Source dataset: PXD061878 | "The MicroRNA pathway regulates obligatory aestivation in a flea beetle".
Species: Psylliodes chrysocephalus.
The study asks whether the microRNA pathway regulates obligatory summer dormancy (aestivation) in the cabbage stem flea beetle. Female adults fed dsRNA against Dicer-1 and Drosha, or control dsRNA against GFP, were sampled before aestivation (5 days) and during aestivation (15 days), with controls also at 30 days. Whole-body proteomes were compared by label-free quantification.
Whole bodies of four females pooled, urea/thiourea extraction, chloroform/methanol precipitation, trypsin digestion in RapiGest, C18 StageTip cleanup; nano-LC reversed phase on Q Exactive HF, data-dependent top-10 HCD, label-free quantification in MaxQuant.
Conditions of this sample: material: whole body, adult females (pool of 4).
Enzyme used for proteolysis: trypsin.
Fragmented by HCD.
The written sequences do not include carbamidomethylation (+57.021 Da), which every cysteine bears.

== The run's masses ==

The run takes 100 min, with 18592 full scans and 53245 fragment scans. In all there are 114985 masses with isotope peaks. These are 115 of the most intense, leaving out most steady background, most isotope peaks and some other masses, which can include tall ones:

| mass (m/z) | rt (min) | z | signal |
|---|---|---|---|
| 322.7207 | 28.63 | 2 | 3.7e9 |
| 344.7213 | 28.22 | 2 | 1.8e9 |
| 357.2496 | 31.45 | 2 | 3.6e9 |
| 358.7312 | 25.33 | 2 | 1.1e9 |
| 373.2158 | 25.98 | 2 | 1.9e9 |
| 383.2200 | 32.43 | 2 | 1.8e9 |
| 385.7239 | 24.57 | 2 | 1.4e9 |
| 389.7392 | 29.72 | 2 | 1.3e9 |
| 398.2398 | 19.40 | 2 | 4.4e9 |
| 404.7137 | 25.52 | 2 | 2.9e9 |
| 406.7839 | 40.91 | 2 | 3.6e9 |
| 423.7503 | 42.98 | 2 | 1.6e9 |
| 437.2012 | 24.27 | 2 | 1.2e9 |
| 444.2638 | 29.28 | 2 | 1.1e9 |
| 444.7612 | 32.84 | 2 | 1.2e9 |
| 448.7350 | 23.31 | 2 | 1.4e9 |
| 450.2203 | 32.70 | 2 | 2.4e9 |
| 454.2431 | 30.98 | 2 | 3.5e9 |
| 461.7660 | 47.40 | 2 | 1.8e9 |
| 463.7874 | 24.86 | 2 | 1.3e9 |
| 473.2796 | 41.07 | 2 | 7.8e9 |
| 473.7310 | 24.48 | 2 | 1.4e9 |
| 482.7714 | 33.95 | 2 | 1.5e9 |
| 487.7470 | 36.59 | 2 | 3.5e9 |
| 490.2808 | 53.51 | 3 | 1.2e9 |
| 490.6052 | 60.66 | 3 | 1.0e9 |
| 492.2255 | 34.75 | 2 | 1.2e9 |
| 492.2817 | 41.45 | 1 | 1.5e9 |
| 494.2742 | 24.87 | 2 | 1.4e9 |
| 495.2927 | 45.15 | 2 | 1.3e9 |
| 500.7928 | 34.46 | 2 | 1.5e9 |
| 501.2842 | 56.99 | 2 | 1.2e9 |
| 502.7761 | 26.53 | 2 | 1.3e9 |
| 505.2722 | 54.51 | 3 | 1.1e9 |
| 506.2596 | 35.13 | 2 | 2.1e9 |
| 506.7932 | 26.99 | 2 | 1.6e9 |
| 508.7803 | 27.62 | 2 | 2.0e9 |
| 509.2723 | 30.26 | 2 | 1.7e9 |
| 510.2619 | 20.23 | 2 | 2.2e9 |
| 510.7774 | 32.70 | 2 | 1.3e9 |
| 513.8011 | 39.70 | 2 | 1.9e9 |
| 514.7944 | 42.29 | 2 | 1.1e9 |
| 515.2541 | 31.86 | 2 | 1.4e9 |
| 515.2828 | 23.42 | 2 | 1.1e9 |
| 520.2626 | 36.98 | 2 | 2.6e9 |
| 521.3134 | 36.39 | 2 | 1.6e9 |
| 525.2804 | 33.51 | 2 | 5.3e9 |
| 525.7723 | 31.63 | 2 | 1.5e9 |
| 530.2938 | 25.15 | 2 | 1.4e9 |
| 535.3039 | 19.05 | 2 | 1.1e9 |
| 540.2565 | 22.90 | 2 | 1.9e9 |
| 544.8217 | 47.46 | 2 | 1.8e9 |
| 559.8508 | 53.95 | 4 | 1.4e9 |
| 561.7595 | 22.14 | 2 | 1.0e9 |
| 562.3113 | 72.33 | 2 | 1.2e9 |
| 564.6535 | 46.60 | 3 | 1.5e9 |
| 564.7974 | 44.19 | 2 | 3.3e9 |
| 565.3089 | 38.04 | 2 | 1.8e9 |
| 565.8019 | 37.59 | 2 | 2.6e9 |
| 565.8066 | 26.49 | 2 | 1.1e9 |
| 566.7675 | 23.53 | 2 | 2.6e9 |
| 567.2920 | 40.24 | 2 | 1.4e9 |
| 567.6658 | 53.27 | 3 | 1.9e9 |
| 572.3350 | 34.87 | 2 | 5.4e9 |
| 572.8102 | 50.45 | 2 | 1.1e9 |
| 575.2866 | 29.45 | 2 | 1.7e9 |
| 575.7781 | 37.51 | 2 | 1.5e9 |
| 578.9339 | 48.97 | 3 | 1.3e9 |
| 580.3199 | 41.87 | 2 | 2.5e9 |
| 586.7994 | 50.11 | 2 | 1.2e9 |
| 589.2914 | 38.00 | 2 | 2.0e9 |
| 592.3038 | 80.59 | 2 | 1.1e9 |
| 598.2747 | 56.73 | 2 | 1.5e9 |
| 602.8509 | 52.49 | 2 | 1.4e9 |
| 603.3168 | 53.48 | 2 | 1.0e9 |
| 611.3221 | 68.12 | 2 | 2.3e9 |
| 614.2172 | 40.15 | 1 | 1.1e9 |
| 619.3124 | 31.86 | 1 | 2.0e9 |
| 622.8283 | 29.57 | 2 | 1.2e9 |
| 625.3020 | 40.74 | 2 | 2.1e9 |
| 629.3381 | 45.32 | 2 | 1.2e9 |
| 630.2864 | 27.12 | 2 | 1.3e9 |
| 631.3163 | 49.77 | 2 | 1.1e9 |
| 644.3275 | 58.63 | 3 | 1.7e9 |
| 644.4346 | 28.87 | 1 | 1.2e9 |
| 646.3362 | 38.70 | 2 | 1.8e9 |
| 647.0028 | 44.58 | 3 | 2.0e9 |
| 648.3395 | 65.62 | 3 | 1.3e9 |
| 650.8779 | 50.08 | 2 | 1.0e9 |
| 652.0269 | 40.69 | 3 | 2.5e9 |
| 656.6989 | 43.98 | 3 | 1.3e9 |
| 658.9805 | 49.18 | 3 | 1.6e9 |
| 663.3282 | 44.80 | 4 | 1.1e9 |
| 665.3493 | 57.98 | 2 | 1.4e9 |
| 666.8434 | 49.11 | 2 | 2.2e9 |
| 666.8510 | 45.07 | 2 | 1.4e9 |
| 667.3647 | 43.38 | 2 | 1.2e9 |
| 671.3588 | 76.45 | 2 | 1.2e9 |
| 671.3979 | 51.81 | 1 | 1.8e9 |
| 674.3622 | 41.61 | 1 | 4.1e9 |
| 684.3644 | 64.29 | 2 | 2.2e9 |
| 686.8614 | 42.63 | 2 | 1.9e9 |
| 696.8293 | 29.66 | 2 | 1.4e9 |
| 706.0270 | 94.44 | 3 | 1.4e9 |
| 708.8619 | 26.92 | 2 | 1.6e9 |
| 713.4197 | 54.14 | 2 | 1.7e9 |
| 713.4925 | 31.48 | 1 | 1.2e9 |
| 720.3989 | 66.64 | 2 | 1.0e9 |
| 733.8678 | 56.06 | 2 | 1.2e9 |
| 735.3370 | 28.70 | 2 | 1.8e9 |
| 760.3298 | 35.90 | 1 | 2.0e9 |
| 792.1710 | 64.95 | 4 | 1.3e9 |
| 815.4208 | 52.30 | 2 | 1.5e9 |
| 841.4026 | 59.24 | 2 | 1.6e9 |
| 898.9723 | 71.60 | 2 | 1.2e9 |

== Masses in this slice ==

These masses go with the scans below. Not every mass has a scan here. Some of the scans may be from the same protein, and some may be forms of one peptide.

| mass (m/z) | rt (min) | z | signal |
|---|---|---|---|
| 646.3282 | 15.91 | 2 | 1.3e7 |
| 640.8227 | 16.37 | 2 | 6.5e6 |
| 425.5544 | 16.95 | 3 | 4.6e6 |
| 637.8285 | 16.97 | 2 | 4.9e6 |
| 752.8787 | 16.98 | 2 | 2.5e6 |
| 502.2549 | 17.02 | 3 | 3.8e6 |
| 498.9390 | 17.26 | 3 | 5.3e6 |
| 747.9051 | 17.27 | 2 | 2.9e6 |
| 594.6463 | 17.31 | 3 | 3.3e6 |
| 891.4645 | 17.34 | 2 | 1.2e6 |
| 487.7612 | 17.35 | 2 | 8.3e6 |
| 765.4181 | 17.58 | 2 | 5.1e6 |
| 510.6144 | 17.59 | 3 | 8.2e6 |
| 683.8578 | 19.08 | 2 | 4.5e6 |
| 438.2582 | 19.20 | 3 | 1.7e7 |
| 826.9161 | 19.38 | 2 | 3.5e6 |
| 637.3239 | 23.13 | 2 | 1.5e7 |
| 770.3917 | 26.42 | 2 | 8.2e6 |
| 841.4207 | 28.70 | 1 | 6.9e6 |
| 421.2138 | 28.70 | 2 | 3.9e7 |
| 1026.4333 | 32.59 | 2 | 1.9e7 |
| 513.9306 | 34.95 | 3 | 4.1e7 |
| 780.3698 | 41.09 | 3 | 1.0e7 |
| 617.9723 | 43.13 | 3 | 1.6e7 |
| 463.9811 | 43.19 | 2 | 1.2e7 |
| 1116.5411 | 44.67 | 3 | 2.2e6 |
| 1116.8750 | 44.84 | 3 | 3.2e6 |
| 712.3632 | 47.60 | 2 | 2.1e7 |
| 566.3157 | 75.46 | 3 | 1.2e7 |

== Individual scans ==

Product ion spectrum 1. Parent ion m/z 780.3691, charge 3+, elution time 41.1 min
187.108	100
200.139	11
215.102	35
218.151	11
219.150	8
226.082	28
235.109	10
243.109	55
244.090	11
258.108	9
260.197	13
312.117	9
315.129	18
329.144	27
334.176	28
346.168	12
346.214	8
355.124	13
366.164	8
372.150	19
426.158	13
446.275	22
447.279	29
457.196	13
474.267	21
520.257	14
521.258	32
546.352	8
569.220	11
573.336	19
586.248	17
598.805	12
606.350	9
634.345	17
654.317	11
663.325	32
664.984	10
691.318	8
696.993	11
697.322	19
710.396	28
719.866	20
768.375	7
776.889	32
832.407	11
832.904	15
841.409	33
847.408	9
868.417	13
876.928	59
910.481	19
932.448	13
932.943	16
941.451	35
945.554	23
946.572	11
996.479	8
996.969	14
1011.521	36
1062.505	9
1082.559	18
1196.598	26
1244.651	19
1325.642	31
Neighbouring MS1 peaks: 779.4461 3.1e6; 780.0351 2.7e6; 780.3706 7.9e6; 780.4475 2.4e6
Likeliest peptide: DVNQEAENIENATEAHVQQAK picked at isotope +1 (99%)
Fragment matches: y2 = 218.151, y4 = 474.267, y5 = 573.336, y6 = 710.396, y8 = 910.481, y9 = 1011.521, y10 = 1082.559, y11 = 1196.598, y11^2+ = 598.805, y12 = 1325.642, y12^2+ = 663.325, y13^2+ = 719.866, y14^2+ = 776.889, y15^2+ = 841.409, y16^2+ = 876.928, y17^2+ = 941.451, y19^2+ = 1062.505, b2 = 215.102, b3 = 329.144, b5 = 586.248, y2-H2O = 200.139, y12-H2O^2+ = 654.317, y14-NH3^2+ = 768.375, y15-H2O^2+ = 832.407, y15-NH3^2+ = 832.904, y16-NH3^2+ = 868.417, y17-H2O^2+ = 932.448, y17-NH3^2+ = 932.943, y18-H2O^2+ = 996.479, y18-NH3^2+ = 996.969, b3-NH3 = 312.117, b5-NH3 = 569.220, a2 = 187.108, int EN-H2O = 226.082, int NQ = 243.109, int EN = 244.090, int QE = 258.108, int AEN = 315.129, int NQE = 372.150

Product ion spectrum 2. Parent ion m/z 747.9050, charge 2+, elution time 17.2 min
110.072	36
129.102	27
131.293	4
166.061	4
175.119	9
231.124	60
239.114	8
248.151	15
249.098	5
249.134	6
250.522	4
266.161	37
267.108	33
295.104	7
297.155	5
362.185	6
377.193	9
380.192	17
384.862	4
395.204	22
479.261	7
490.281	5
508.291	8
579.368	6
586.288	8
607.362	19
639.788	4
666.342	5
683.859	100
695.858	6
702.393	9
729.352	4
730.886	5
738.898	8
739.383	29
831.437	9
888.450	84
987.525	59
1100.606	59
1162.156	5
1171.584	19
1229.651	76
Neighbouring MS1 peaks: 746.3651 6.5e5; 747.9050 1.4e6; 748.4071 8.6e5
Likeliest peptide: KHEIVGETQNLAR (99%)
Fragment matches: y1 = 175.119, y6 = 702.393, y7 = 831.437, y8 = 888.450, y9 = 987.525, y10 = 1100.606, y11 = 1229.651, y12^2+ = 683.859, b2 = 266.161, b3 = 395.204, b4 = 508.291, b5 = 607.362, b2-H2O = 248.151, b2-NH3 = 249.134, b3-H2O = 377.193, b4-H2O = 490.281, p-H2O^2+ = 738.898, p-NH3^2+ = 739.383, int HE-CO = 239.114, int HE-H2O = 249.098, int HE = 267.108, int HEI-H2O = 362.185, int HEI = 380.192, int HEIV = 479.261, H immonium = 110.072

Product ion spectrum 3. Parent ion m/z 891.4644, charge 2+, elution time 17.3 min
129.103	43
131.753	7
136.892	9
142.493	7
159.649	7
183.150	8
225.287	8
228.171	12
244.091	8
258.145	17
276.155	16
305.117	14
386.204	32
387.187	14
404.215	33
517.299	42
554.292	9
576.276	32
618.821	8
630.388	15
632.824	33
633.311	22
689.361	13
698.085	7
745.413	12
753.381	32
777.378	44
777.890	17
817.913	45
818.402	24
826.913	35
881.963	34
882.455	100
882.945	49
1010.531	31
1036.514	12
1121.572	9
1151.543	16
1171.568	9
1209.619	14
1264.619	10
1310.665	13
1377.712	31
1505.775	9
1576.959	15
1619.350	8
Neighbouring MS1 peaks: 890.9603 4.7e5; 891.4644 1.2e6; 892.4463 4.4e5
Likeliest peptide: KVNETAQGAHDIIQEK picked at isotope +1 (99%)
Fragment matches: y2 = 276.155, y3 = 404.215, y4 = 517.299, y5 = 630.388, y6 = 745.413, y7 = 882.455, y9 = 1010.531, y11 = 1209.619, y12 = 1310.665, y14^2+ = 777.378, y15^2+ = 826.913, b2 = 228.171, b10 = 1036.514, b11 = 1151.543, b11^2+ = 576.276, b12 = 1264.619, b12^2+ = 632.824, b13 = 1377.712, b13^2+ = 689.361, b14 = 1505.775, b14^2+ = 753.381, b15^2+ = 817.913, y1-H2O = 129.103, y2-H2O = 258.145, y3-H2O = 386.204, y3-NH3 = 387.187, y10-NH3 = 1121.572, y15-NH3^2+ = 818.402, b5-H2O = 554.292, p-H2O^2+ = 881.963, int NE = 244.091

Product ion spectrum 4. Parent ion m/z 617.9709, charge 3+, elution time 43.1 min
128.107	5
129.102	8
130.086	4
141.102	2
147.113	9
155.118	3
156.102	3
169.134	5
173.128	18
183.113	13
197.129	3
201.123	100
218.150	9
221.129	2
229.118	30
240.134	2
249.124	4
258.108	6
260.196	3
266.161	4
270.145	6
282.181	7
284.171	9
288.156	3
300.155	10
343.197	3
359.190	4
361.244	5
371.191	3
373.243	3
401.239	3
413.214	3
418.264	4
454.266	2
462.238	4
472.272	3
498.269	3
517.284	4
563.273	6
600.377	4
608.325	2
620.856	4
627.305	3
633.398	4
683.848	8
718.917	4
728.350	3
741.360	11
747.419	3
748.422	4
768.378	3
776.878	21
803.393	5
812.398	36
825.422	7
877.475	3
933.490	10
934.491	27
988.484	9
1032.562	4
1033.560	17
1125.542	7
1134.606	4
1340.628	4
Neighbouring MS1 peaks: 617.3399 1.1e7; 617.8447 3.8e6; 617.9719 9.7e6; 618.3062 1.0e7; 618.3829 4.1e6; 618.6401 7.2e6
Likeliest peptide: DLAADIQHYGQNLEHK (99%)
Fragment matches: y1 = 147.113, y2 = 284.171, y3 = 413.214, y7 = 825.422, y8 = 988.484, y9 = 1125.542, y9^2+ = 563.273, y10^2+ = 627.305, y11^2+ = 683.848, y12^2+ = 741.360, y13^2+ = 776.878, y14^2+ = 812.398, b2 = 229.118, b3 = 300.155, b4 = 371.191, y1-H2O = 129.102, y1-NH3 = 130.086, y2-H2O = 266.161, y14-H2O^2+ = 803.393, a2 = 201.123, a4 = 343.197, int AAD = 258.108

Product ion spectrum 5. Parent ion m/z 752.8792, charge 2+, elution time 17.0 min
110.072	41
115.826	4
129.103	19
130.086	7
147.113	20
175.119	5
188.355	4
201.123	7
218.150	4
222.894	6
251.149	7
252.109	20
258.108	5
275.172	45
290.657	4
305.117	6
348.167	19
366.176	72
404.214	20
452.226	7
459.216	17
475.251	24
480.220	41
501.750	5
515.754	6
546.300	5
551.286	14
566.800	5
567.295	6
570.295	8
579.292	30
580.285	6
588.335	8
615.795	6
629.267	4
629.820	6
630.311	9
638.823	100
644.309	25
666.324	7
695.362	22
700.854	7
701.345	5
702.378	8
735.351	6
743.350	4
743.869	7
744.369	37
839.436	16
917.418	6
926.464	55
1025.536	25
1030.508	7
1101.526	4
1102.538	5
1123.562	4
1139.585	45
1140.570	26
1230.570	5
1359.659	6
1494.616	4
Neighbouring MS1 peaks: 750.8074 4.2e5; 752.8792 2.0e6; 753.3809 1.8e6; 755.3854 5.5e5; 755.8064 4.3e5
Likeliest peptide: DIHNVSHNIAEGAK (99%)
Fragment matches: y1 = 147.113, y2 = 218.150, y3 = 275.172, y4 = 404.214, y5 = 475.251, y6 = 588.335, y7 = 702.378, y8 = 839.436, y9 = 926.464, y10 = 1025.536, y11 = 1139.585, y11^2+ = 570.295, y12^2+ = 638.823, y13^2+ = 695.362, b3 = 366.176, b4 = 480.220, b5 = 579.292, b6 = 666.324, b8 = 917.418, b8^2+ = 459.216, b9 = 1030.508, b9^2+ = 515.754, b11 = 1230.570, b11^2+ = 615.795, b12^2+ = 644.309, y1-H2O = 129.103, y1-NH3 = 130.086, y12-H2O^2+ = 629.820, y12-NH3^2+ = 630.311, b3-H2O = 348.167, a2 = 201.123, a4 = 452.226, p-H2O^2+ = 743.869, p-NH3^2+ = 744.369, int IH = 251.149, int HN = 252.109, int AEG = 258.108, H immonium = 110.072

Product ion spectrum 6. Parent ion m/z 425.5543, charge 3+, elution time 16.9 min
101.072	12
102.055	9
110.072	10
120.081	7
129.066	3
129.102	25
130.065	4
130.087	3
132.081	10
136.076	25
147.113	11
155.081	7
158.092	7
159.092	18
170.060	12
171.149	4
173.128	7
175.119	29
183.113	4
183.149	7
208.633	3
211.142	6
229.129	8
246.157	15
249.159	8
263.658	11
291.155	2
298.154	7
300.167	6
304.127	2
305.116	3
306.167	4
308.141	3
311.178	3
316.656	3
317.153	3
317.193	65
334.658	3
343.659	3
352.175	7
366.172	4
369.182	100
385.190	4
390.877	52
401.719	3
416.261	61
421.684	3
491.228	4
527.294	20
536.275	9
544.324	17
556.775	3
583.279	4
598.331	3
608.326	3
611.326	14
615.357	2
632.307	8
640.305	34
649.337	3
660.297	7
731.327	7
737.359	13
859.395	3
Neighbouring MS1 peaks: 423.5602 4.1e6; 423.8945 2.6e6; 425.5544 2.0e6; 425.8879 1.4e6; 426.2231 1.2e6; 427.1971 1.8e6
Likeliest peptide: WKDTEAQVAAR (99%)
Fragment matches: y1 = 175.119, y2 = 246.157, y3 = 317.193, y4 = 416.261, y4^2+ = 208.633, y5 = 544.324, y6 = 615.357, b2^2+ = 158.092, b5 = 660.297, b6 = 731.327, b6^2+ = 366.172, b7 = 859.395, y2-NH3 = 229.129, y3-NH3 = 300.167, y5-NH3 = 527.294, y6-NH3 = 598.331, y10-NH3^2+ = 536.275, b2-NH3 = 298.154, b7-NH3^2+ = 421.684, a5 = 632.307, Q immonium = 101.072, E immonium = 102.055, W immonium = 159.092

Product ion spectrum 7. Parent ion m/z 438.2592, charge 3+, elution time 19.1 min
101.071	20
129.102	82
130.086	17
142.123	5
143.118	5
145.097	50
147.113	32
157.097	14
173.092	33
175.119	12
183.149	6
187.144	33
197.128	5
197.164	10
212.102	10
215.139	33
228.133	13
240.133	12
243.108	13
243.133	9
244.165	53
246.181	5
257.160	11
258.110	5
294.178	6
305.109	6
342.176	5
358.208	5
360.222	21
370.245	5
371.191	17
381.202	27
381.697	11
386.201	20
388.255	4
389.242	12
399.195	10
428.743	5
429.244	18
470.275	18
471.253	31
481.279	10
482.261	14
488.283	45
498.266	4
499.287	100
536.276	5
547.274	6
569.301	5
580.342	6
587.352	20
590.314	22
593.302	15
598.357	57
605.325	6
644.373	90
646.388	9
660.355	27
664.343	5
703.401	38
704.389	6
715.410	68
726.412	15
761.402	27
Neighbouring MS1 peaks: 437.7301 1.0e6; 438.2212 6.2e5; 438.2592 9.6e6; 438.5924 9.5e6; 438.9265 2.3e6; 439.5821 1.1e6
Likeliest peptide: KQELVAGVQNVK (99%)
Fragment matches: y1 = 147.113, y2 = 246.181, y3 = 360.222, y4 = 488.283, y5 = 587.352, y5^2+ = 294.178, y6 = 644.373, y7 = 715.410, y7^2+ = 358.208, b2 = 257.160, b3 = 386.201, b4 = 499.287, b5 = 598.357, b7 = 726.412, y1-H2O = 129.102, y1-NH3 = 130.086, y4-H2O = 470.275, y4-NH3 = 471.253, b2-NH3 = 240.133, b4-H2O = 481.279, b4-NH3 = 482.261, b5-H2O = 580.342, int GV = 157.097, int EL-CO = 215.139, int VQ = 228.133, int QN = 243.108, int EL = 243.133, int QE = 258.110, int VQN = 342.176, int QEL = 371.191, int GVQN = 399.195, Q immonium = 101.071

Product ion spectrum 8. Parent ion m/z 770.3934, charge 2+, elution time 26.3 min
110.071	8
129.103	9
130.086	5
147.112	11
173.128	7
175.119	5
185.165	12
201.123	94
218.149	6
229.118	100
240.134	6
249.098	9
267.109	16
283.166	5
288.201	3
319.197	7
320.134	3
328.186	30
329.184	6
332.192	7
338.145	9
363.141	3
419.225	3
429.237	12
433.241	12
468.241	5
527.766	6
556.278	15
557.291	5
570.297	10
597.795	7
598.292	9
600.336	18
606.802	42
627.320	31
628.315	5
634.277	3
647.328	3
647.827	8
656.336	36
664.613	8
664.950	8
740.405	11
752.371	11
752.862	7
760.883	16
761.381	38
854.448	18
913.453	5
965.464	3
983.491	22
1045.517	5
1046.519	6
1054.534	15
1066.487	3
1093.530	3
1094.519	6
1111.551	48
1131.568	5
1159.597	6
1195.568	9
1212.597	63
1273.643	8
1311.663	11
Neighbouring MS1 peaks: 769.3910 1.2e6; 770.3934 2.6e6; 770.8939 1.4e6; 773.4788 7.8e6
Likeliest peptide: DIVTGAENLGHNTAK (99%)
Fragment matches: y1 = 147.112, y2 = 218.149, y3 = 319.197, y4 = 433.241, y5 = 570.297, y6 = 627.320, y7 = 740.405, y8 = 854.448, y9 = 983.491, y10 = 1054.534, y10^2+ = 527.766, y11 = 1111.551, y11^2+ = 556.278, y12 = 1212.597, y12^2+ = 606.802, y13 = 1311.663, y13^2+ = 656.336, b2 = 229.118, b3 = 328.186, b4 = 429.237, b6 = 557.291, y1-H2O = 129.103, y1-NH3 = 130.086, y11-H2O = 1093.530, y11-NH3 = 1094.519, y12-NH3 = 1195.568, y12-H2O^2+ = 597.795, y12-NH3^2+ = 598.292, y13-H2O^2+ = 647.328, y13-NH3^2+ = 647.827, b5-H2O = 468.241, a2 = 201.123, p-H2O^2+ = 761.381, int VTGA = 329.184, H immonium = 110.071

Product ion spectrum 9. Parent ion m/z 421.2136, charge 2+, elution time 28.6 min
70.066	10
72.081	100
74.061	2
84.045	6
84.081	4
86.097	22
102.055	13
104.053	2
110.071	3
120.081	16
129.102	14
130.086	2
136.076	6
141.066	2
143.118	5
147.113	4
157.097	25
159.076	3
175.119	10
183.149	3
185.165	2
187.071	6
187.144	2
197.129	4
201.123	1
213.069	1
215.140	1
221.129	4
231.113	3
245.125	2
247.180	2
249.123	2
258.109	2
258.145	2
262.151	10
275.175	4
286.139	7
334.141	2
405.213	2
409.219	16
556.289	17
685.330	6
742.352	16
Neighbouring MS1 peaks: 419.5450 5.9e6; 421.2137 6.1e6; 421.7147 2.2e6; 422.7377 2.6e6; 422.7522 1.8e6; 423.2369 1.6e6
Likeliest peptide: VGEFFSR (99%)
Fragment matches: y1 = 175.119, y2 = 262.151, y3 = 409.219, y4 = 556.289, y5 = 685.330, y6 = 742.352, b2 = 157.097, b3 = 286.139, y2-NH3 = 245.125, a2 = 129.102, a3 = 258.145, int GE-CO = 159.076, int GE = 187.071, int GEF = 334.141, V immonium = 72.081, E-H2O immonium = 84.045, E immonium = 102.055, F immonium = 120.081

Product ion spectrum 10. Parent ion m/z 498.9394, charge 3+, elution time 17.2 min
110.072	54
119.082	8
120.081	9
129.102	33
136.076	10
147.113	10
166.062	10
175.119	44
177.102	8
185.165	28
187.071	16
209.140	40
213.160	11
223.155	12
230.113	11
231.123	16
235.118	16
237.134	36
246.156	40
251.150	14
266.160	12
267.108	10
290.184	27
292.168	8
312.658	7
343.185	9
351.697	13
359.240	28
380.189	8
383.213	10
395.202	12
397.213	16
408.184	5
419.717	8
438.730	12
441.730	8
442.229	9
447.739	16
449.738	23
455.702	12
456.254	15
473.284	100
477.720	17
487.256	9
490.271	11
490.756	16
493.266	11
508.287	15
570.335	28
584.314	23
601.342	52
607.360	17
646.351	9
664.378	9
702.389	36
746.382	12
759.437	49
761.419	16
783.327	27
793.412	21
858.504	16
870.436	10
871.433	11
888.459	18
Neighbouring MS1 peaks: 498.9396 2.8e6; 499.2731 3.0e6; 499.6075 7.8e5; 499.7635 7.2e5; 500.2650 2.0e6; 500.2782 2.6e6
Same neutral mass as scan 2, in a different charge state and at about the same time. Recurring here: scan 2's b2, b3, b4, b5, y1, y6 and y8.
Likeliest peptide: KHEIVGETQNLAR (99%)
Fragment matches: y1 = 175.119, y2 = 246.156, y3 = 359.240, y4 = 473.284, y5 = 601.342, y6 = 702.389, y6^2+ = 351.697, y8 = 888.459, b2 = 266.160, b3 = 395.202, b4 = 508.287, b5 = 607.360, b6 = 664.378, b7 = 793.412, b7^2+ = 397.213, b8^2+ = 447.739, y4-NH3 = 456.254, y5-NH3 = 584.314, y6-NH3^2+ = 343.185, y8-H2O = 870.436, y8-NH3 = 871.433, b8-H2O^2+ = 438.730, p-NH3^3+ = 493.266, int IV-CO = 185.165, int GE = 187.071, int IV = 213.160, int TQ = 230.113, int HE = 267.108, int HEI = 380.189, H immonium = 110.072

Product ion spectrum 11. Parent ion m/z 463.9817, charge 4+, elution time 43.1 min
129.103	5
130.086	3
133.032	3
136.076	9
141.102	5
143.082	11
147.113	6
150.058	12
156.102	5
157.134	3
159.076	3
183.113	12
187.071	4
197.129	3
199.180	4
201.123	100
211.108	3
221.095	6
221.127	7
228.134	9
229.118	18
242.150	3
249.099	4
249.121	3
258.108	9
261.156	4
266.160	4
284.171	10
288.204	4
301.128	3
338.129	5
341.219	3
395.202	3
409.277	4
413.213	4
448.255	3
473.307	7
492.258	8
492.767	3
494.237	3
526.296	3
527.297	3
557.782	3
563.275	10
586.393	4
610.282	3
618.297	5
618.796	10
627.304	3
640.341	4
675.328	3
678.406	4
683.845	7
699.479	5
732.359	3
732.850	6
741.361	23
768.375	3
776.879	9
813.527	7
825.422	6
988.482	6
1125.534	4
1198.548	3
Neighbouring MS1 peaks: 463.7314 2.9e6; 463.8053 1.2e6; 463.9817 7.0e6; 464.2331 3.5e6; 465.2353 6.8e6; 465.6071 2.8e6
Likeliest peptide: DLAADIQHYGQNLEHK picked at isotope +1 (99%)
Fragment matches: y1 = 147.113, y2 = 284.171, y3 = 413.213, y4 = 526.296, y5 = 640.341, y7 = 825.422, y8 = 988.482, y9 = 1125.534, y9^2+ = 563.275, y10^2+ = 627.304, y11^2+ = 683.845, y12^2+ = 741.361, y13^2+ = 776.879, b2 = 229.118, y1-H2O = 129.103, y1-NH3 = 130.086, y2-H2O = 266.160, y3-H2O = 395.202, y10-H2O^2+ = 618.297, y10-NH3^2+ = 618.796, y11-NH3^2+ = 675.328, y12-H2O^2+ = 732.359, y12-NH3^2+ = 732.850, b2-H2O = 211.108, a2 = 201.123, int AA = 143.082, int AD-CO = 159.076, int AD = 187.071, int NL = 228.134, int IQ = 242.150, int AAD = 258.108, int HY = 301.128, int DIQH = 494.237, Y immonium = 136.076, y4 isotope = 527.297

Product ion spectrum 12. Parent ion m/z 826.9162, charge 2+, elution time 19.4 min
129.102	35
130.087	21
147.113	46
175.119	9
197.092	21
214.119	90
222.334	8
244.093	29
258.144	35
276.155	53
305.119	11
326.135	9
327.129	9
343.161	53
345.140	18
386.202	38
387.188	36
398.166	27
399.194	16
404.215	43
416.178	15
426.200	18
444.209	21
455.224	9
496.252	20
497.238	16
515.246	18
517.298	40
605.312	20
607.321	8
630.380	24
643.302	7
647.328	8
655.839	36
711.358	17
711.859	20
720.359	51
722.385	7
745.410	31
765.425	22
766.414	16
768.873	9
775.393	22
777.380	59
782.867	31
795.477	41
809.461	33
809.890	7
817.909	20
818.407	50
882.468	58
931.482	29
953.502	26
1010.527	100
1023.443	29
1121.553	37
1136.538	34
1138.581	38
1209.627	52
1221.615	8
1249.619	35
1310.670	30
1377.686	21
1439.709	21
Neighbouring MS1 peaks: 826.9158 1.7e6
Likeliest peptide: VNETAQGAHDIIQEK (99%)
Fragment matches: y1 = 147.113, y2 = 276.155, y3 = 404.215, y4 = 517.298, y5 = 630.380, y6 = 745.410, y7 = 882.468, y8 = 953.502, y9 = 1010.527, y10 = 1138.581, y11 = 1209.627, y11^2+ = 605.312, y12 = 1310.670, y12^2+ = 655.839, y13 = 1439.709, y13^2+ = 720.359, y14^2+ = 777.380, b2 = 214.119, b3 = 343.161, b4 = 444.209, b5 = 515.246, b6 = 643.302, b10 = 1023.443, b11 = 1136.538, b12 = 1249.619, b13 = 1377.686, y1-H2O = 129.102, y1-NH3 = 130.087, y2-H2O = 258.144, y3-H2O = 386.202, y3-NH3 = 387.188, y10-NH3 = 1121.553, y12-NH3^2+ = 647.328, y13-H2O^2+ = 711.358, y14-NH3^2+ = 768.873, b2-NH3 = 197.092, b3-NH3 = 326.135, b4-H2O = 426.200, b5-H2O = 497.238, a12 = 1221.615, p-H2O^2+ = 817.909, p-NH3^2+ = 818.407, int NE = 244.093, int NET-H2O = 327.129, int NET = 345.140, int NETA = 416.178, y13-H2O^2+ isotope = 711.859

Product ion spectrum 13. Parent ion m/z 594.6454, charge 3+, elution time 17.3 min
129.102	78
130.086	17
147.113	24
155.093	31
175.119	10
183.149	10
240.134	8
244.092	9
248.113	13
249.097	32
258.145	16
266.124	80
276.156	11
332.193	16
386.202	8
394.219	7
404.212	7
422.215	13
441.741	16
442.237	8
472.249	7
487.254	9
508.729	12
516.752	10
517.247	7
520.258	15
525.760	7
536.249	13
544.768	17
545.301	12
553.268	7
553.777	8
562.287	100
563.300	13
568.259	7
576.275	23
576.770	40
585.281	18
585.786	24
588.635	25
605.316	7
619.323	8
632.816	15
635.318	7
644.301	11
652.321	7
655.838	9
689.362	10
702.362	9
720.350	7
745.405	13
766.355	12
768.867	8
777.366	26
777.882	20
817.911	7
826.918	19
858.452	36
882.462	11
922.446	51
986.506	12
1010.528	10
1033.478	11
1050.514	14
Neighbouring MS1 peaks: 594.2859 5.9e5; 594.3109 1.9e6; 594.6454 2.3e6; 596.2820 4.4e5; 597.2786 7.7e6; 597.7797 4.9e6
Likeliest peptide: KVNETAQGAHDIIQEK picked at isotope +1 (99%)
Fragment matches: y1 = 147.113, y2 = 276.156, y3 = 404.212, y6 = 745.405, y7 = 882.462, y7^2+ = 441.741, y9 = 1010.528, y11^2+ = 605.316, y12^2+ = 655.838, y13^2+ = 720.350, y14^2+ = 777.366, y15^2+ = 826.918, b7^2+ = 386.202, b11^2+ = 576.275, b12^2+ = 632.816, b13^2+ = 689.362, b15^2+ = 817.911, y1-H2O = 129.102, y1-NH3 = 130.086, y2-H2O = 258.145, y14-NH3^2+ = 768.867, p-NH3^3+ = 588.635, int GAH = 266.124

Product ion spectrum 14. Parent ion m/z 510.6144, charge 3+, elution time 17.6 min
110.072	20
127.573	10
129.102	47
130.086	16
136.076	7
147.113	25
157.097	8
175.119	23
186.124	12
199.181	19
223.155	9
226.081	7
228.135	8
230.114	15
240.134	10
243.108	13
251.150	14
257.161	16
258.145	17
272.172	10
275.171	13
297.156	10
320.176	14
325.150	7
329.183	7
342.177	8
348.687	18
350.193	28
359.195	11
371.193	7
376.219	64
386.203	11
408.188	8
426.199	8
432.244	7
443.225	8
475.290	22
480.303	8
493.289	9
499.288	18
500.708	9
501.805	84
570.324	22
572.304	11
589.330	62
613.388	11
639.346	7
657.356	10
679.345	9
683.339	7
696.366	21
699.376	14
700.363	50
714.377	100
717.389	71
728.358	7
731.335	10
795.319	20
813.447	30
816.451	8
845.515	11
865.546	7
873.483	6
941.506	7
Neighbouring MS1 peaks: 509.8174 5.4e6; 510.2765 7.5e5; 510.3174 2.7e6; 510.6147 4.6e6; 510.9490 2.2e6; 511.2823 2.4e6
Likeliest peptide: KQELASGVQNVTQK (99%)
Fragment matches: y1 = 147.113, y2 = 275.171, y3 = 376.219, y4 = 475.290, y5 = 589.330, y6 = 717.389, y6^2+ = 359.195, y7 = 816.451, y8 = 873.483, b2 = 257.161, b3 = 386.203, b4 = 499.288, b5 = 570.324, b6 = 657.356, b6^2+ = 329.183, b7 = 714.377, b8 = 813.447, b9 = 941.506, y1-H2O = 129.102, y1-NH3 = 130.086, y2-NH3 = 258.145, y5-NH3 = 572.304, y6-H2O = 699.376, y6-NH3 = 700.363, y6-H2O^2+ = 350.193, b2-NH3 = 240.134, b6-H2O = 639.346, b6-H2O^2+ = 320.176, b7-H2O = 696.366, b7-H2O^2+ = 348.687, int GV = 157.097, int VQ = 228.135, int TQ = 230.114, int QN = 243.108, int VQN = 342.177, int QEL = 371.193, int QNVT = 443.225

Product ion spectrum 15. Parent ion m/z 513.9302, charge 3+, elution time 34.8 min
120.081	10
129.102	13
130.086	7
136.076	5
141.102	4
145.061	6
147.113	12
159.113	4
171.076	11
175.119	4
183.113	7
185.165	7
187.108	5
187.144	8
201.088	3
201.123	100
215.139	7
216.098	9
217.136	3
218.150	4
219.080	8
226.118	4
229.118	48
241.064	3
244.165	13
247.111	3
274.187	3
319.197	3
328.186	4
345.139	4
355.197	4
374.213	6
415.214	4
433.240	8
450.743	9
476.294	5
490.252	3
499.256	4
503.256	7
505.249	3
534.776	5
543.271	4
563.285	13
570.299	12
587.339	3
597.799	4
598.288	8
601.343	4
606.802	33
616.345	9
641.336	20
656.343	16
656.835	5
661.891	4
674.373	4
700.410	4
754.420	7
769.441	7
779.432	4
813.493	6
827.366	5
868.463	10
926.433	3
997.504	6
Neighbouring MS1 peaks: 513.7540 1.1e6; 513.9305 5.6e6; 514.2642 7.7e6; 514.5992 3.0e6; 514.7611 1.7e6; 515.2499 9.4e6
Likeliest peptide: DLVSGAENLAHNTAK (99%)
Fragment matches: y1 = 147.113, y2 = 218.150, y3 = 319.197, y4 = 433.240, y5 = 570.299, y6 = 641.336, y7 = 754.420, y8 = 868.463, y9 = 997.504, y9^2+ = 499.256, y10^2+ = 534.776, y11^2+ = 563.285, y12^2+ = 606.802, b2 = 229.118, b3 = 328.186, b4 = 415.214, b6 = 543.271, y1-H2O = 129.102, y1-NH3 = 130.086, y9-H2O^2+ = 490.252, y12-H2O^2+ = 597.799, y12-NH3^2+ = 598.288, a2 = 201.123, int SG = 145.061, int VS-CO = 159.113, int VS = 187.108, int AE = 201.088, int NT = 216.098, int SGAE = 345.139

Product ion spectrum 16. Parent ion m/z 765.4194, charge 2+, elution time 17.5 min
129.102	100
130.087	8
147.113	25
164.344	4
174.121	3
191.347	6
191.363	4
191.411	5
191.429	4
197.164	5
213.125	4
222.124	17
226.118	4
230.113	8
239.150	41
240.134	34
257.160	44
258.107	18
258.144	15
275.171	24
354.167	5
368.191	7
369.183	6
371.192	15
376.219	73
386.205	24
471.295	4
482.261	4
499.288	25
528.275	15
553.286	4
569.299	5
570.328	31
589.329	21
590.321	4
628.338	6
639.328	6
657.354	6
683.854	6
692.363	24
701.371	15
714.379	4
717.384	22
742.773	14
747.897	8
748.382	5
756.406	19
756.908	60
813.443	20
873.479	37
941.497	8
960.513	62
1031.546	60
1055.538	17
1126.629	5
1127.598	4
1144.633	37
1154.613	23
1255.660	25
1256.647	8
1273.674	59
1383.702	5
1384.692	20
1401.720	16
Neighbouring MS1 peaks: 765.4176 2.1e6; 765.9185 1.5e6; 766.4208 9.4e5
Same neutral mass as scan 14, in a different charge state and at about the same time. Recurring here: that scan's b8, b9, y1, y2, y3, y5, y6 and y8.
Likeliest peptide: KQELASGVQNVTQK (99%)
Fragment matches: y1 = 147.113, y2 = 275.171, y3 = 376.219, y5 = 589.329, y6 = 717.384, y8 = 873.479, y9 = 960.513, y10 = 1031.546, y11 = 1144.633, y12 = 1273.674, y13 = 1401.720, y13^2+ = 701.371, b2 = 257.160, b3 = 386.205, b4 = 499.288, b5 = 570.328, b6 = 657.354, b7 = 714.379, b8 = 813.443, b9 = 941.497, b10 = 1055.538, b10^2+ = 528.275, b11 = 1154.613, b12 = 1255.660, b12^2+ = 628.338, b13 = 1383.702, b13^2+ = 692.363, y1-H2O = 129.102, y1-NH3 = 130.087, y2-NH3 = 258.144, y11-H2O = 1126.629, y11-NH3 = 1127.598, y12-NH3 = 1256.647, y13-NH3 = 1384.692, b2-H2O = 239.150, b2-NH3 = 240.134, b3-H2O = 368.191, b3-NH3 = 369.183, b4-NH3 = 482.261, b11-NH3^2+ = 569.299, b13-NH3^2+ = 683.854, a4 = 471.295, p-H2O^2+ = 756.406, p-NH3^2+ = 756.908, int TQ = 230.113, int QE = 258.107, int QEL = 371.192

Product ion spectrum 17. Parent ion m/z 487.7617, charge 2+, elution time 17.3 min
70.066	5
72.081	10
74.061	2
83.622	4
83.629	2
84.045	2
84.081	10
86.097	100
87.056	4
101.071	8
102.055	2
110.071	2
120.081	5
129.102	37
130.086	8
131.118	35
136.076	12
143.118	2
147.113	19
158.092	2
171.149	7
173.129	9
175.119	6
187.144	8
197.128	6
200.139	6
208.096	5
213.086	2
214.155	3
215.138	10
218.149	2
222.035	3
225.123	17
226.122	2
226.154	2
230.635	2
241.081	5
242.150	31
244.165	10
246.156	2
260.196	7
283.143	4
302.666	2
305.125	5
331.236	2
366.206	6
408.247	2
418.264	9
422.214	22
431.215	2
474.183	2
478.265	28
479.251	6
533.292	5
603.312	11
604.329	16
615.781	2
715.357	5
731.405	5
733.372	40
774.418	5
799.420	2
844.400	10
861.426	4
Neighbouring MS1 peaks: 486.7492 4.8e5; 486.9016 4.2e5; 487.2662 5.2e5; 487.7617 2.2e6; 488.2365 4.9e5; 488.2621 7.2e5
Likeliest peptide: LQEADSALK (99%)
Fragment matches: y1 = 147.113, y2 = 260.196, y3 = 331.236, y4 = 418.264, y5 = 533.292, y6 = 604.329, y6^2+ = 302.666, y7 = 733.372, y8 = 861.426, y8^2+ = 431.215, b2 = 242.150, y1-H2O = 129.102, y1-NH3 = 130.086, y7-H2O = 715.357, y8-NH3 = 844.400, y8-H2O^2+ = 422.214, b2-NH3 = 225.123, a2 = 214.155, p-NH3^2+ = 479.251, E-H2O immonium = 84.045, K-NH3 immonium = 84.081, L/I immonium = 86.097, Q immonium = 101.071, E immonium = 102.055

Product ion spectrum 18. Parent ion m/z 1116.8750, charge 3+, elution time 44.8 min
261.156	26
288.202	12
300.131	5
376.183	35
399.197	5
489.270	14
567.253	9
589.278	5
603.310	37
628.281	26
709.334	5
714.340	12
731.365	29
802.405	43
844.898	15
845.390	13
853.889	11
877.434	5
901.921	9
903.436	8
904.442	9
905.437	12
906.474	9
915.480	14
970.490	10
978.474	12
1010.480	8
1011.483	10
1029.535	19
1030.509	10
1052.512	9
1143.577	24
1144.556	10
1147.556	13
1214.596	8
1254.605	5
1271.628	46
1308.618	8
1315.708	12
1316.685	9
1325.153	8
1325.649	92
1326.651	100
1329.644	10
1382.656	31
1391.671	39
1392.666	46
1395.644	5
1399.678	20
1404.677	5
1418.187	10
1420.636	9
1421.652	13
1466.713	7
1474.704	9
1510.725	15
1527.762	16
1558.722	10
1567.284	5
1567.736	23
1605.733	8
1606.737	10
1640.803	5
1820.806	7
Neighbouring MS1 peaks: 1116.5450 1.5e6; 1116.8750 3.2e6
Likeliest peptide: NVGQNADNQIHQ[+0.9840]TGQTIQQGANNLAQNIDNK picked at isotope +1 (30%) / NVGQNADNQIHQTGQ[+0.9840]TIQQGANNLAQNIDNK picked at isotope +1 (20%) / NVGQNADNQIHQTGQTIQ[+0.9840]QGANNLAQNIDNK picked at isotope +1 (15%) / NVGQNADNQIHQTGQTIQQGANNLAQNIDNK picked at isotope +2 (15%)
Fragment matches (top candidate): y2 = 261.156, y3 = 376.183, y4 = 489.270, y5 = 603.310, y6 = 731.365, y7 = 802.405, y8 = 915.480, y9 = 1029.535, y10 = 1143.577, y11 = 1214.596, y12 = 1271.628, y13 = 1399.678, y14 = 1527.762, y15 = 1640.803, y21^2+ = 1147.556, y24^2+ = 1325.153, y25^2+ = 1382.656, y26^2+ = 1418.187, y29^2+ = 1567.736, b4 = 399.197, b13 = 1421.652, b15 = 1606.737, y6-NH3 = 714.340, y12-NH3 = 1254.605, y14-NH3 = 1510.725, y27-NH3^2+ = 1466.713, y29-H2O^2+ = 1558.722, b6-NH3 = 567.253, b16-H2O^2+ = 845.390, b17-H2O^2+ = 901.921, int GQN = 300.131, y24^2+ isotope = 1325.649

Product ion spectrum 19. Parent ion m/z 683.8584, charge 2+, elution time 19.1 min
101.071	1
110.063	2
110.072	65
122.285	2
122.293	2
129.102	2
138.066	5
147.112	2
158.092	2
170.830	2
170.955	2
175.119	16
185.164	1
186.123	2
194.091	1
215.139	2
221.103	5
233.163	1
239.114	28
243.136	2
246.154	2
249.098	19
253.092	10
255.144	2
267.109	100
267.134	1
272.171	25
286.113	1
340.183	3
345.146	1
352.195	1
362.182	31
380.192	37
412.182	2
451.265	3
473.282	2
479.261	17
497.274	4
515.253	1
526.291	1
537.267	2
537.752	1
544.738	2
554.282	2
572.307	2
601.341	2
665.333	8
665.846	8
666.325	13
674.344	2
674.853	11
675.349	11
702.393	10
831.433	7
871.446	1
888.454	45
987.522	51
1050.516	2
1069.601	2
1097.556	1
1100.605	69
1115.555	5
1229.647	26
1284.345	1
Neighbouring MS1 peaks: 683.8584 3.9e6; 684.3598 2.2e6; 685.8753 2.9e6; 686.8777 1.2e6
Against scan 2, this peptide measures about 128.09 Da lighter. Shared peaks include scan 2's y1, y6, y7, y8, y9, y10 and y11. Shifted by that mass: that scan's b3 to 267.109 (b2 here), b4 to 380.192 (b3 here), b5 to 479.261 (b4 here).
Likeliest peptide: HEIVGETQNLAR (99%)
Fragment matches: y1 = 175.119, y2 = 246.154, y4 = 473.282, y5 = 601.341, y6 = 702.393, y7 = 831.433, y8 = 888.454, y9 = 987.522, y10 = 1100.605, y11 = 1229.647, b2 = 267.109, b3 = 380.192, b4 = 479.261, y1-NH3 = 158.092, b2-H2O = 249.098, b3-H2O = 362.182, a2 = 239.114, a3 = 352.195, a4 = 451.265, p-H2O^2+ = 674.853, p-NH3^2+ = 675.349, int EI-CO = 215.139, int EI = 243.136, Q immonium = 101.071, H immonium = 110.072

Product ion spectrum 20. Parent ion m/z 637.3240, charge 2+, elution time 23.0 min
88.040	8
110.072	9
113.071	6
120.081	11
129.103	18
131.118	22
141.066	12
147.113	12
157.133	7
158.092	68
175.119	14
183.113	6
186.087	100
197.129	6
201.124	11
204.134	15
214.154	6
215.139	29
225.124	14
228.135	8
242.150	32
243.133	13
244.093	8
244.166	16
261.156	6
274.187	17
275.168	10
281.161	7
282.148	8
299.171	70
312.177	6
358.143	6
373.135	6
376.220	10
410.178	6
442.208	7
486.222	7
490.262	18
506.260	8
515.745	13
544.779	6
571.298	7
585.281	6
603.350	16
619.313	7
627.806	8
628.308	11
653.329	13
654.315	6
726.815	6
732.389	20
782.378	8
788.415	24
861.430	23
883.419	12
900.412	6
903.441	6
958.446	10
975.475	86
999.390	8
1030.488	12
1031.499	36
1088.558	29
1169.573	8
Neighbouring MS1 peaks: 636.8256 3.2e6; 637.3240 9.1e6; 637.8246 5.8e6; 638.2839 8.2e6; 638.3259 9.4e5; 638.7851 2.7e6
Likeliest peptide: NAINEELNTAGK (99%)
Fragment matches: y1 = 147.113, y2 = 204.134, y3 = 275.168, y4 = 376.220, y5 = 490.262, y6 = 603.350, y7 = 732.389, y8 = 861.430, y9 = 975.475, y10 = 1088.558, y10^2+ = 544.779, b2 = 186.087, b3 = 299.171, y1-H2O = 129.103, y9-NH3 = 958.446, y11-H2O^2+ = 571.298, b3-H2O = 281.161, b3-NH3 = 282.148, a2 = 158.092, int EL-CO = 215.139, int EL-H2O = 225.124, int IN = 228.135, int EL = 243.133, int NE = 244.093, int NEE = 373.135, int INEE = 486.222

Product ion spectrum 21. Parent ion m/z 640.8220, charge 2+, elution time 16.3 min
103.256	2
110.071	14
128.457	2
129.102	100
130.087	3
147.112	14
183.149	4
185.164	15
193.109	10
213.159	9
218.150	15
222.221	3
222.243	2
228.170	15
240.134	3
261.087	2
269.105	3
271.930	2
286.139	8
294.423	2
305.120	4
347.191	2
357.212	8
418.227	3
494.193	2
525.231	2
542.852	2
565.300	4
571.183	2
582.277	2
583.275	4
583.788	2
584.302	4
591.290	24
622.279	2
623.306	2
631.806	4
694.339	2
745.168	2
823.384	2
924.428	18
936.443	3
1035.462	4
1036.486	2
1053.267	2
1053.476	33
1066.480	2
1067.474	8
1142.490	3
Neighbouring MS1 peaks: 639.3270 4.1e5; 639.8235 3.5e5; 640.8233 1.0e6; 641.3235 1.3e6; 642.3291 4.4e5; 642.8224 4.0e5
Likeliest peptide: VKETEEFAEAK (99%)
Fragment matches: y1 = 147.112, y2 = 218.150, y3 = 347.191, y4 = 418.227, y5 = 565.300, y6 = 694.339, y7 = 823.384, y8 = 924.428, y9 = 1053.476, y10^2+ = 591.290, b2 = 228.170, b3 = 357.212, y1-H2O = 129.102, y1-NH3 = 130.087, y9-H2O = 1035.462, y10-H2O^2+ = 582.277, p-H2O^2+ = 631.806

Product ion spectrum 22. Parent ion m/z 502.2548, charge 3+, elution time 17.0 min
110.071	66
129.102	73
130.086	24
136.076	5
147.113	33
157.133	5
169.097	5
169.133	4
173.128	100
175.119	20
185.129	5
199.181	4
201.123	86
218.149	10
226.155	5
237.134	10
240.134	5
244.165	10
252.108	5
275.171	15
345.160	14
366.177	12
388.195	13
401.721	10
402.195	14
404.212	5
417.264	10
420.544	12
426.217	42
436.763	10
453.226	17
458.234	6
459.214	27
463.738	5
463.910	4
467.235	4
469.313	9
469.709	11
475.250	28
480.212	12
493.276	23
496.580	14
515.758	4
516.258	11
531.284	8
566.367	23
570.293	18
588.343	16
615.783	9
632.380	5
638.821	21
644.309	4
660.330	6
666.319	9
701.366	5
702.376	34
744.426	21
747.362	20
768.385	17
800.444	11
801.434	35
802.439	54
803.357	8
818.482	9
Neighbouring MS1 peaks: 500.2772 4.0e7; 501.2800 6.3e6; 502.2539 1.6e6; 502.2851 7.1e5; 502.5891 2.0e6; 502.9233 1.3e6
The same neutral mass as scan 5, in a different charge state and at about the same time. Recurring here: that scan's y2, y3, y4, y5, y6, y7, y11^2+ and y12^2+.
Likeliest peptide: DIHNVSHNIAEGAK (99%)
Fragment matches: y1 = 147.113, y2 = 218.149, y3 = 275.171, y4 = 404.212, y5 = 475.250, y6 = 588.343, y7 = 702.376, y9^2+ = 463.738, y11^2+ = 570.293, y12^2+ = 638.821, y12^3+ = 426.217, y13^3+ = 463.910, b3 = 366.177, b4 = 480.212, b6 = 666.319, b7^2+ = 402.195, b8^2+ = 459.214, b9^2+ = 515.758, b12^2+ = 644.309, y1-H2O = 129.102, y1-NH3 = 130.086, a2 = 201.123, p-NH3^3+ = 496.580, int IA-CO = 157.133, int IA = 185.129, int HN = 252.108, H immonium = 110.071

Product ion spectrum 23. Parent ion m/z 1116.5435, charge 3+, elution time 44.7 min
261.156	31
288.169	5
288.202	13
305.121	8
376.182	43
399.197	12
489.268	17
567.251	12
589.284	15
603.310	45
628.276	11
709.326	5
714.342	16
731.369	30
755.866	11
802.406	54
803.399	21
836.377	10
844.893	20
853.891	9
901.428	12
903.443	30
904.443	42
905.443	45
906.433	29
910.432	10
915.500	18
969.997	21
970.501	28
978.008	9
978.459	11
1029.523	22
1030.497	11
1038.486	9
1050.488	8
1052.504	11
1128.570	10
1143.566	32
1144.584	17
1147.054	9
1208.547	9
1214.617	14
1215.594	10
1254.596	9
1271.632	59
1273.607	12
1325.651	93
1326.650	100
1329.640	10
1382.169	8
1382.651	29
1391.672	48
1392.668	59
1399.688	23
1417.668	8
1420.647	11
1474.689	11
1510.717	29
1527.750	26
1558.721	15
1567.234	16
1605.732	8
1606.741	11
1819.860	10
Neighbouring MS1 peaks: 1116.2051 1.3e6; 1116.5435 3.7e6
Likeliest peptide: NVGQNADNQIHQTGQTIQQGANNLAQNIDNK picked at isotope +1 (99%)
Fragment matches: y2 = 261.156, y3 = 376.182, y4 = 489.268, y5 = 603.310, y6 = 731.369, y7 = 802.406, y8 = 915.500, y9 = 1029.523, y10 = 1143.566, y11 = 1214.617, y12 = 1271.632, y13 = 1399.688, y14 = 1527.750, y21^2+ = 1147.054, y25^2+ = 1382.169, y26^2+ = 1417.668, y27^2+ = 1474.689, y29^2+ = 1567.234, b4 = 399.197, b13 = 1420.647, b15 = 1605.732, b16^2+ = 853.891, b17 = 1819.860, b17^2+ = 910.432, b19^2+ = 1038.486, y6-NH3 = 714.342, y12-NH3 = 1254.596, y13-NH3 = 1382.651, y14-NH3 = 1510.717, y14-NH3^2+ = 755.866, y29-NH3^2+ = 1558.721, b6-NH3 = 567.251, b16-H2O^2+ = 844.893, b17-H2O^2+ = 901.428, b15 isotope = 1606.741

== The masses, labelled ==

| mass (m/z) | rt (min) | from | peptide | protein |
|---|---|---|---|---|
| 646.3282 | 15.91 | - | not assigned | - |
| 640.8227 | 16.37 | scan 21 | VKETEEFAEAK | Uncharacterized protein (A0A9P0GE83) |
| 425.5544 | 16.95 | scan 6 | WKDTEAQVAAR | Uncharacterized protein (A0A9P0GE83) |
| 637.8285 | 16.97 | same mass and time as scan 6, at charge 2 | WKDTEAQVAAR | Uncharacterized protein (A0A9P0GE83) |
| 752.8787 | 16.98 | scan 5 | DIHNVSHNIAEGAK | Uncharacterized protein (A0A9P0GE83) |
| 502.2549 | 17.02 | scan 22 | DIHNVSHNIAEGAK | Uncharacterized protein (A0A9P0GE83) |
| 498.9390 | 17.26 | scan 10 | KHEIVGETQNLAR | Uncharacterized protein (A0A9P0GE83) |
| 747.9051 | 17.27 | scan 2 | KHEIVGETQNLAR | Uncharacterized protein (A0A9P0GE83) |
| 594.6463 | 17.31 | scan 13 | KVNETAQGAHDIIQEK picked at isotope +1 | Uncharacterized protein (A0A9P0GE83) |
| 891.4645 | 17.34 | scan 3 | KVNETAQGAHDIIQEK picked at isotope +1 | Uncharacterized protein (A0A9P0GE83) |
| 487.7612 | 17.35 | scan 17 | LQEADSALK | Uncharacterized protein (A0A9P0GE83) |
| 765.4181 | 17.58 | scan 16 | KQELASGVQNVTQK | Uncharacterized protein (A0A9P0GE83) |
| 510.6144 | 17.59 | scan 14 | KQELASGVQNVTQK | Uncharacterized protein (A0A9P0GE83) |
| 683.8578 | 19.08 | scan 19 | HEIVGETQNLAR | Uncharacterized protein (A0A9P0GE83) |
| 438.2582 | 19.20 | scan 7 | KQELVAGVQNVK | Uncharacterized protein (A0A9P0GE83) |
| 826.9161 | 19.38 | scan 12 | VNETAQGAHDIIQEK | Uncharacterized protein (A0A9P0GE83) |
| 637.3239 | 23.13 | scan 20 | NAINEELNTAGK | Uncharacterized protein (A0A9P0GE83) |
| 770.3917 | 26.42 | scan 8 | DIVTGAENLGHNTAK | Uncharacterized protein (A0A9P0GE83) |
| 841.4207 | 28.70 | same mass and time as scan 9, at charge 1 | VGEFFSR | Uncharacterized protein (A0A9P0GE83) |
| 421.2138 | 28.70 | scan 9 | VGEFFSR | Uncharacterized protein (A0A9P0GE83) |
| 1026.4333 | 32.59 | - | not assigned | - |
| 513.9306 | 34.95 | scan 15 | DLVSGAENLAHNTAK | Uncharacterized protein (A0A9P0GE83) |
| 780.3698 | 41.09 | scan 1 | DVNQEAENIENATEAHVQQAK picked at isotope +1 | Uncharacterized protein (A0A9P0GE83) |
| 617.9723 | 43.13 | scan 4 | DLAADIQHYGQNLEHK | Uncharacterized protein (A0A9P0GE83) |
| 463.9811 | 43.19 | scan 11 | DLAADIQHYGQNLEHK picked at isotope +1 | Uncharacterized protein (A0A9P0GE83) |
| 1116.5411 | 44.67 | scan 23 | NVGQNADNQIHQTGQTIQQGANNLAQNIDNK picked at isotope +1 | Uncharacterized protein (A0A9P0GE83) |
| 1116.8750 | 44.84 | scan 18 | NVGQNADNQIHQ[+0.9840]TGQTIQQGANNLAQNIDNK picked at isotope +1 (only a guess) | Uncharacterized protein (A0A9P0GE83), if the peptide is right |
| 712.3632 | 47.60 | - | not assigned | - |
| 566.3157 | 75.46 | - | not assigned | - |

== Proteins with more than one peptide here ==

- Scans 1, 2, 3, 4, 5, 6, 7, 8, 9, 10, 11, 12, 13, 14, 15, 16, 17, 19, 20, 21, 22 and 23: 17 peptides of Uncharacterized protein (PSYICH_LOCUS7382, A0A9P0GE83). These scans cover residues 14-20, 24-44, 50-63, 67-94, 106-114, 124-145, 155-185, 199-214, 226-238, 257-271, 306-319, 348-362 and 459-470 of its 1130 residues. Scan 18 may belong here too.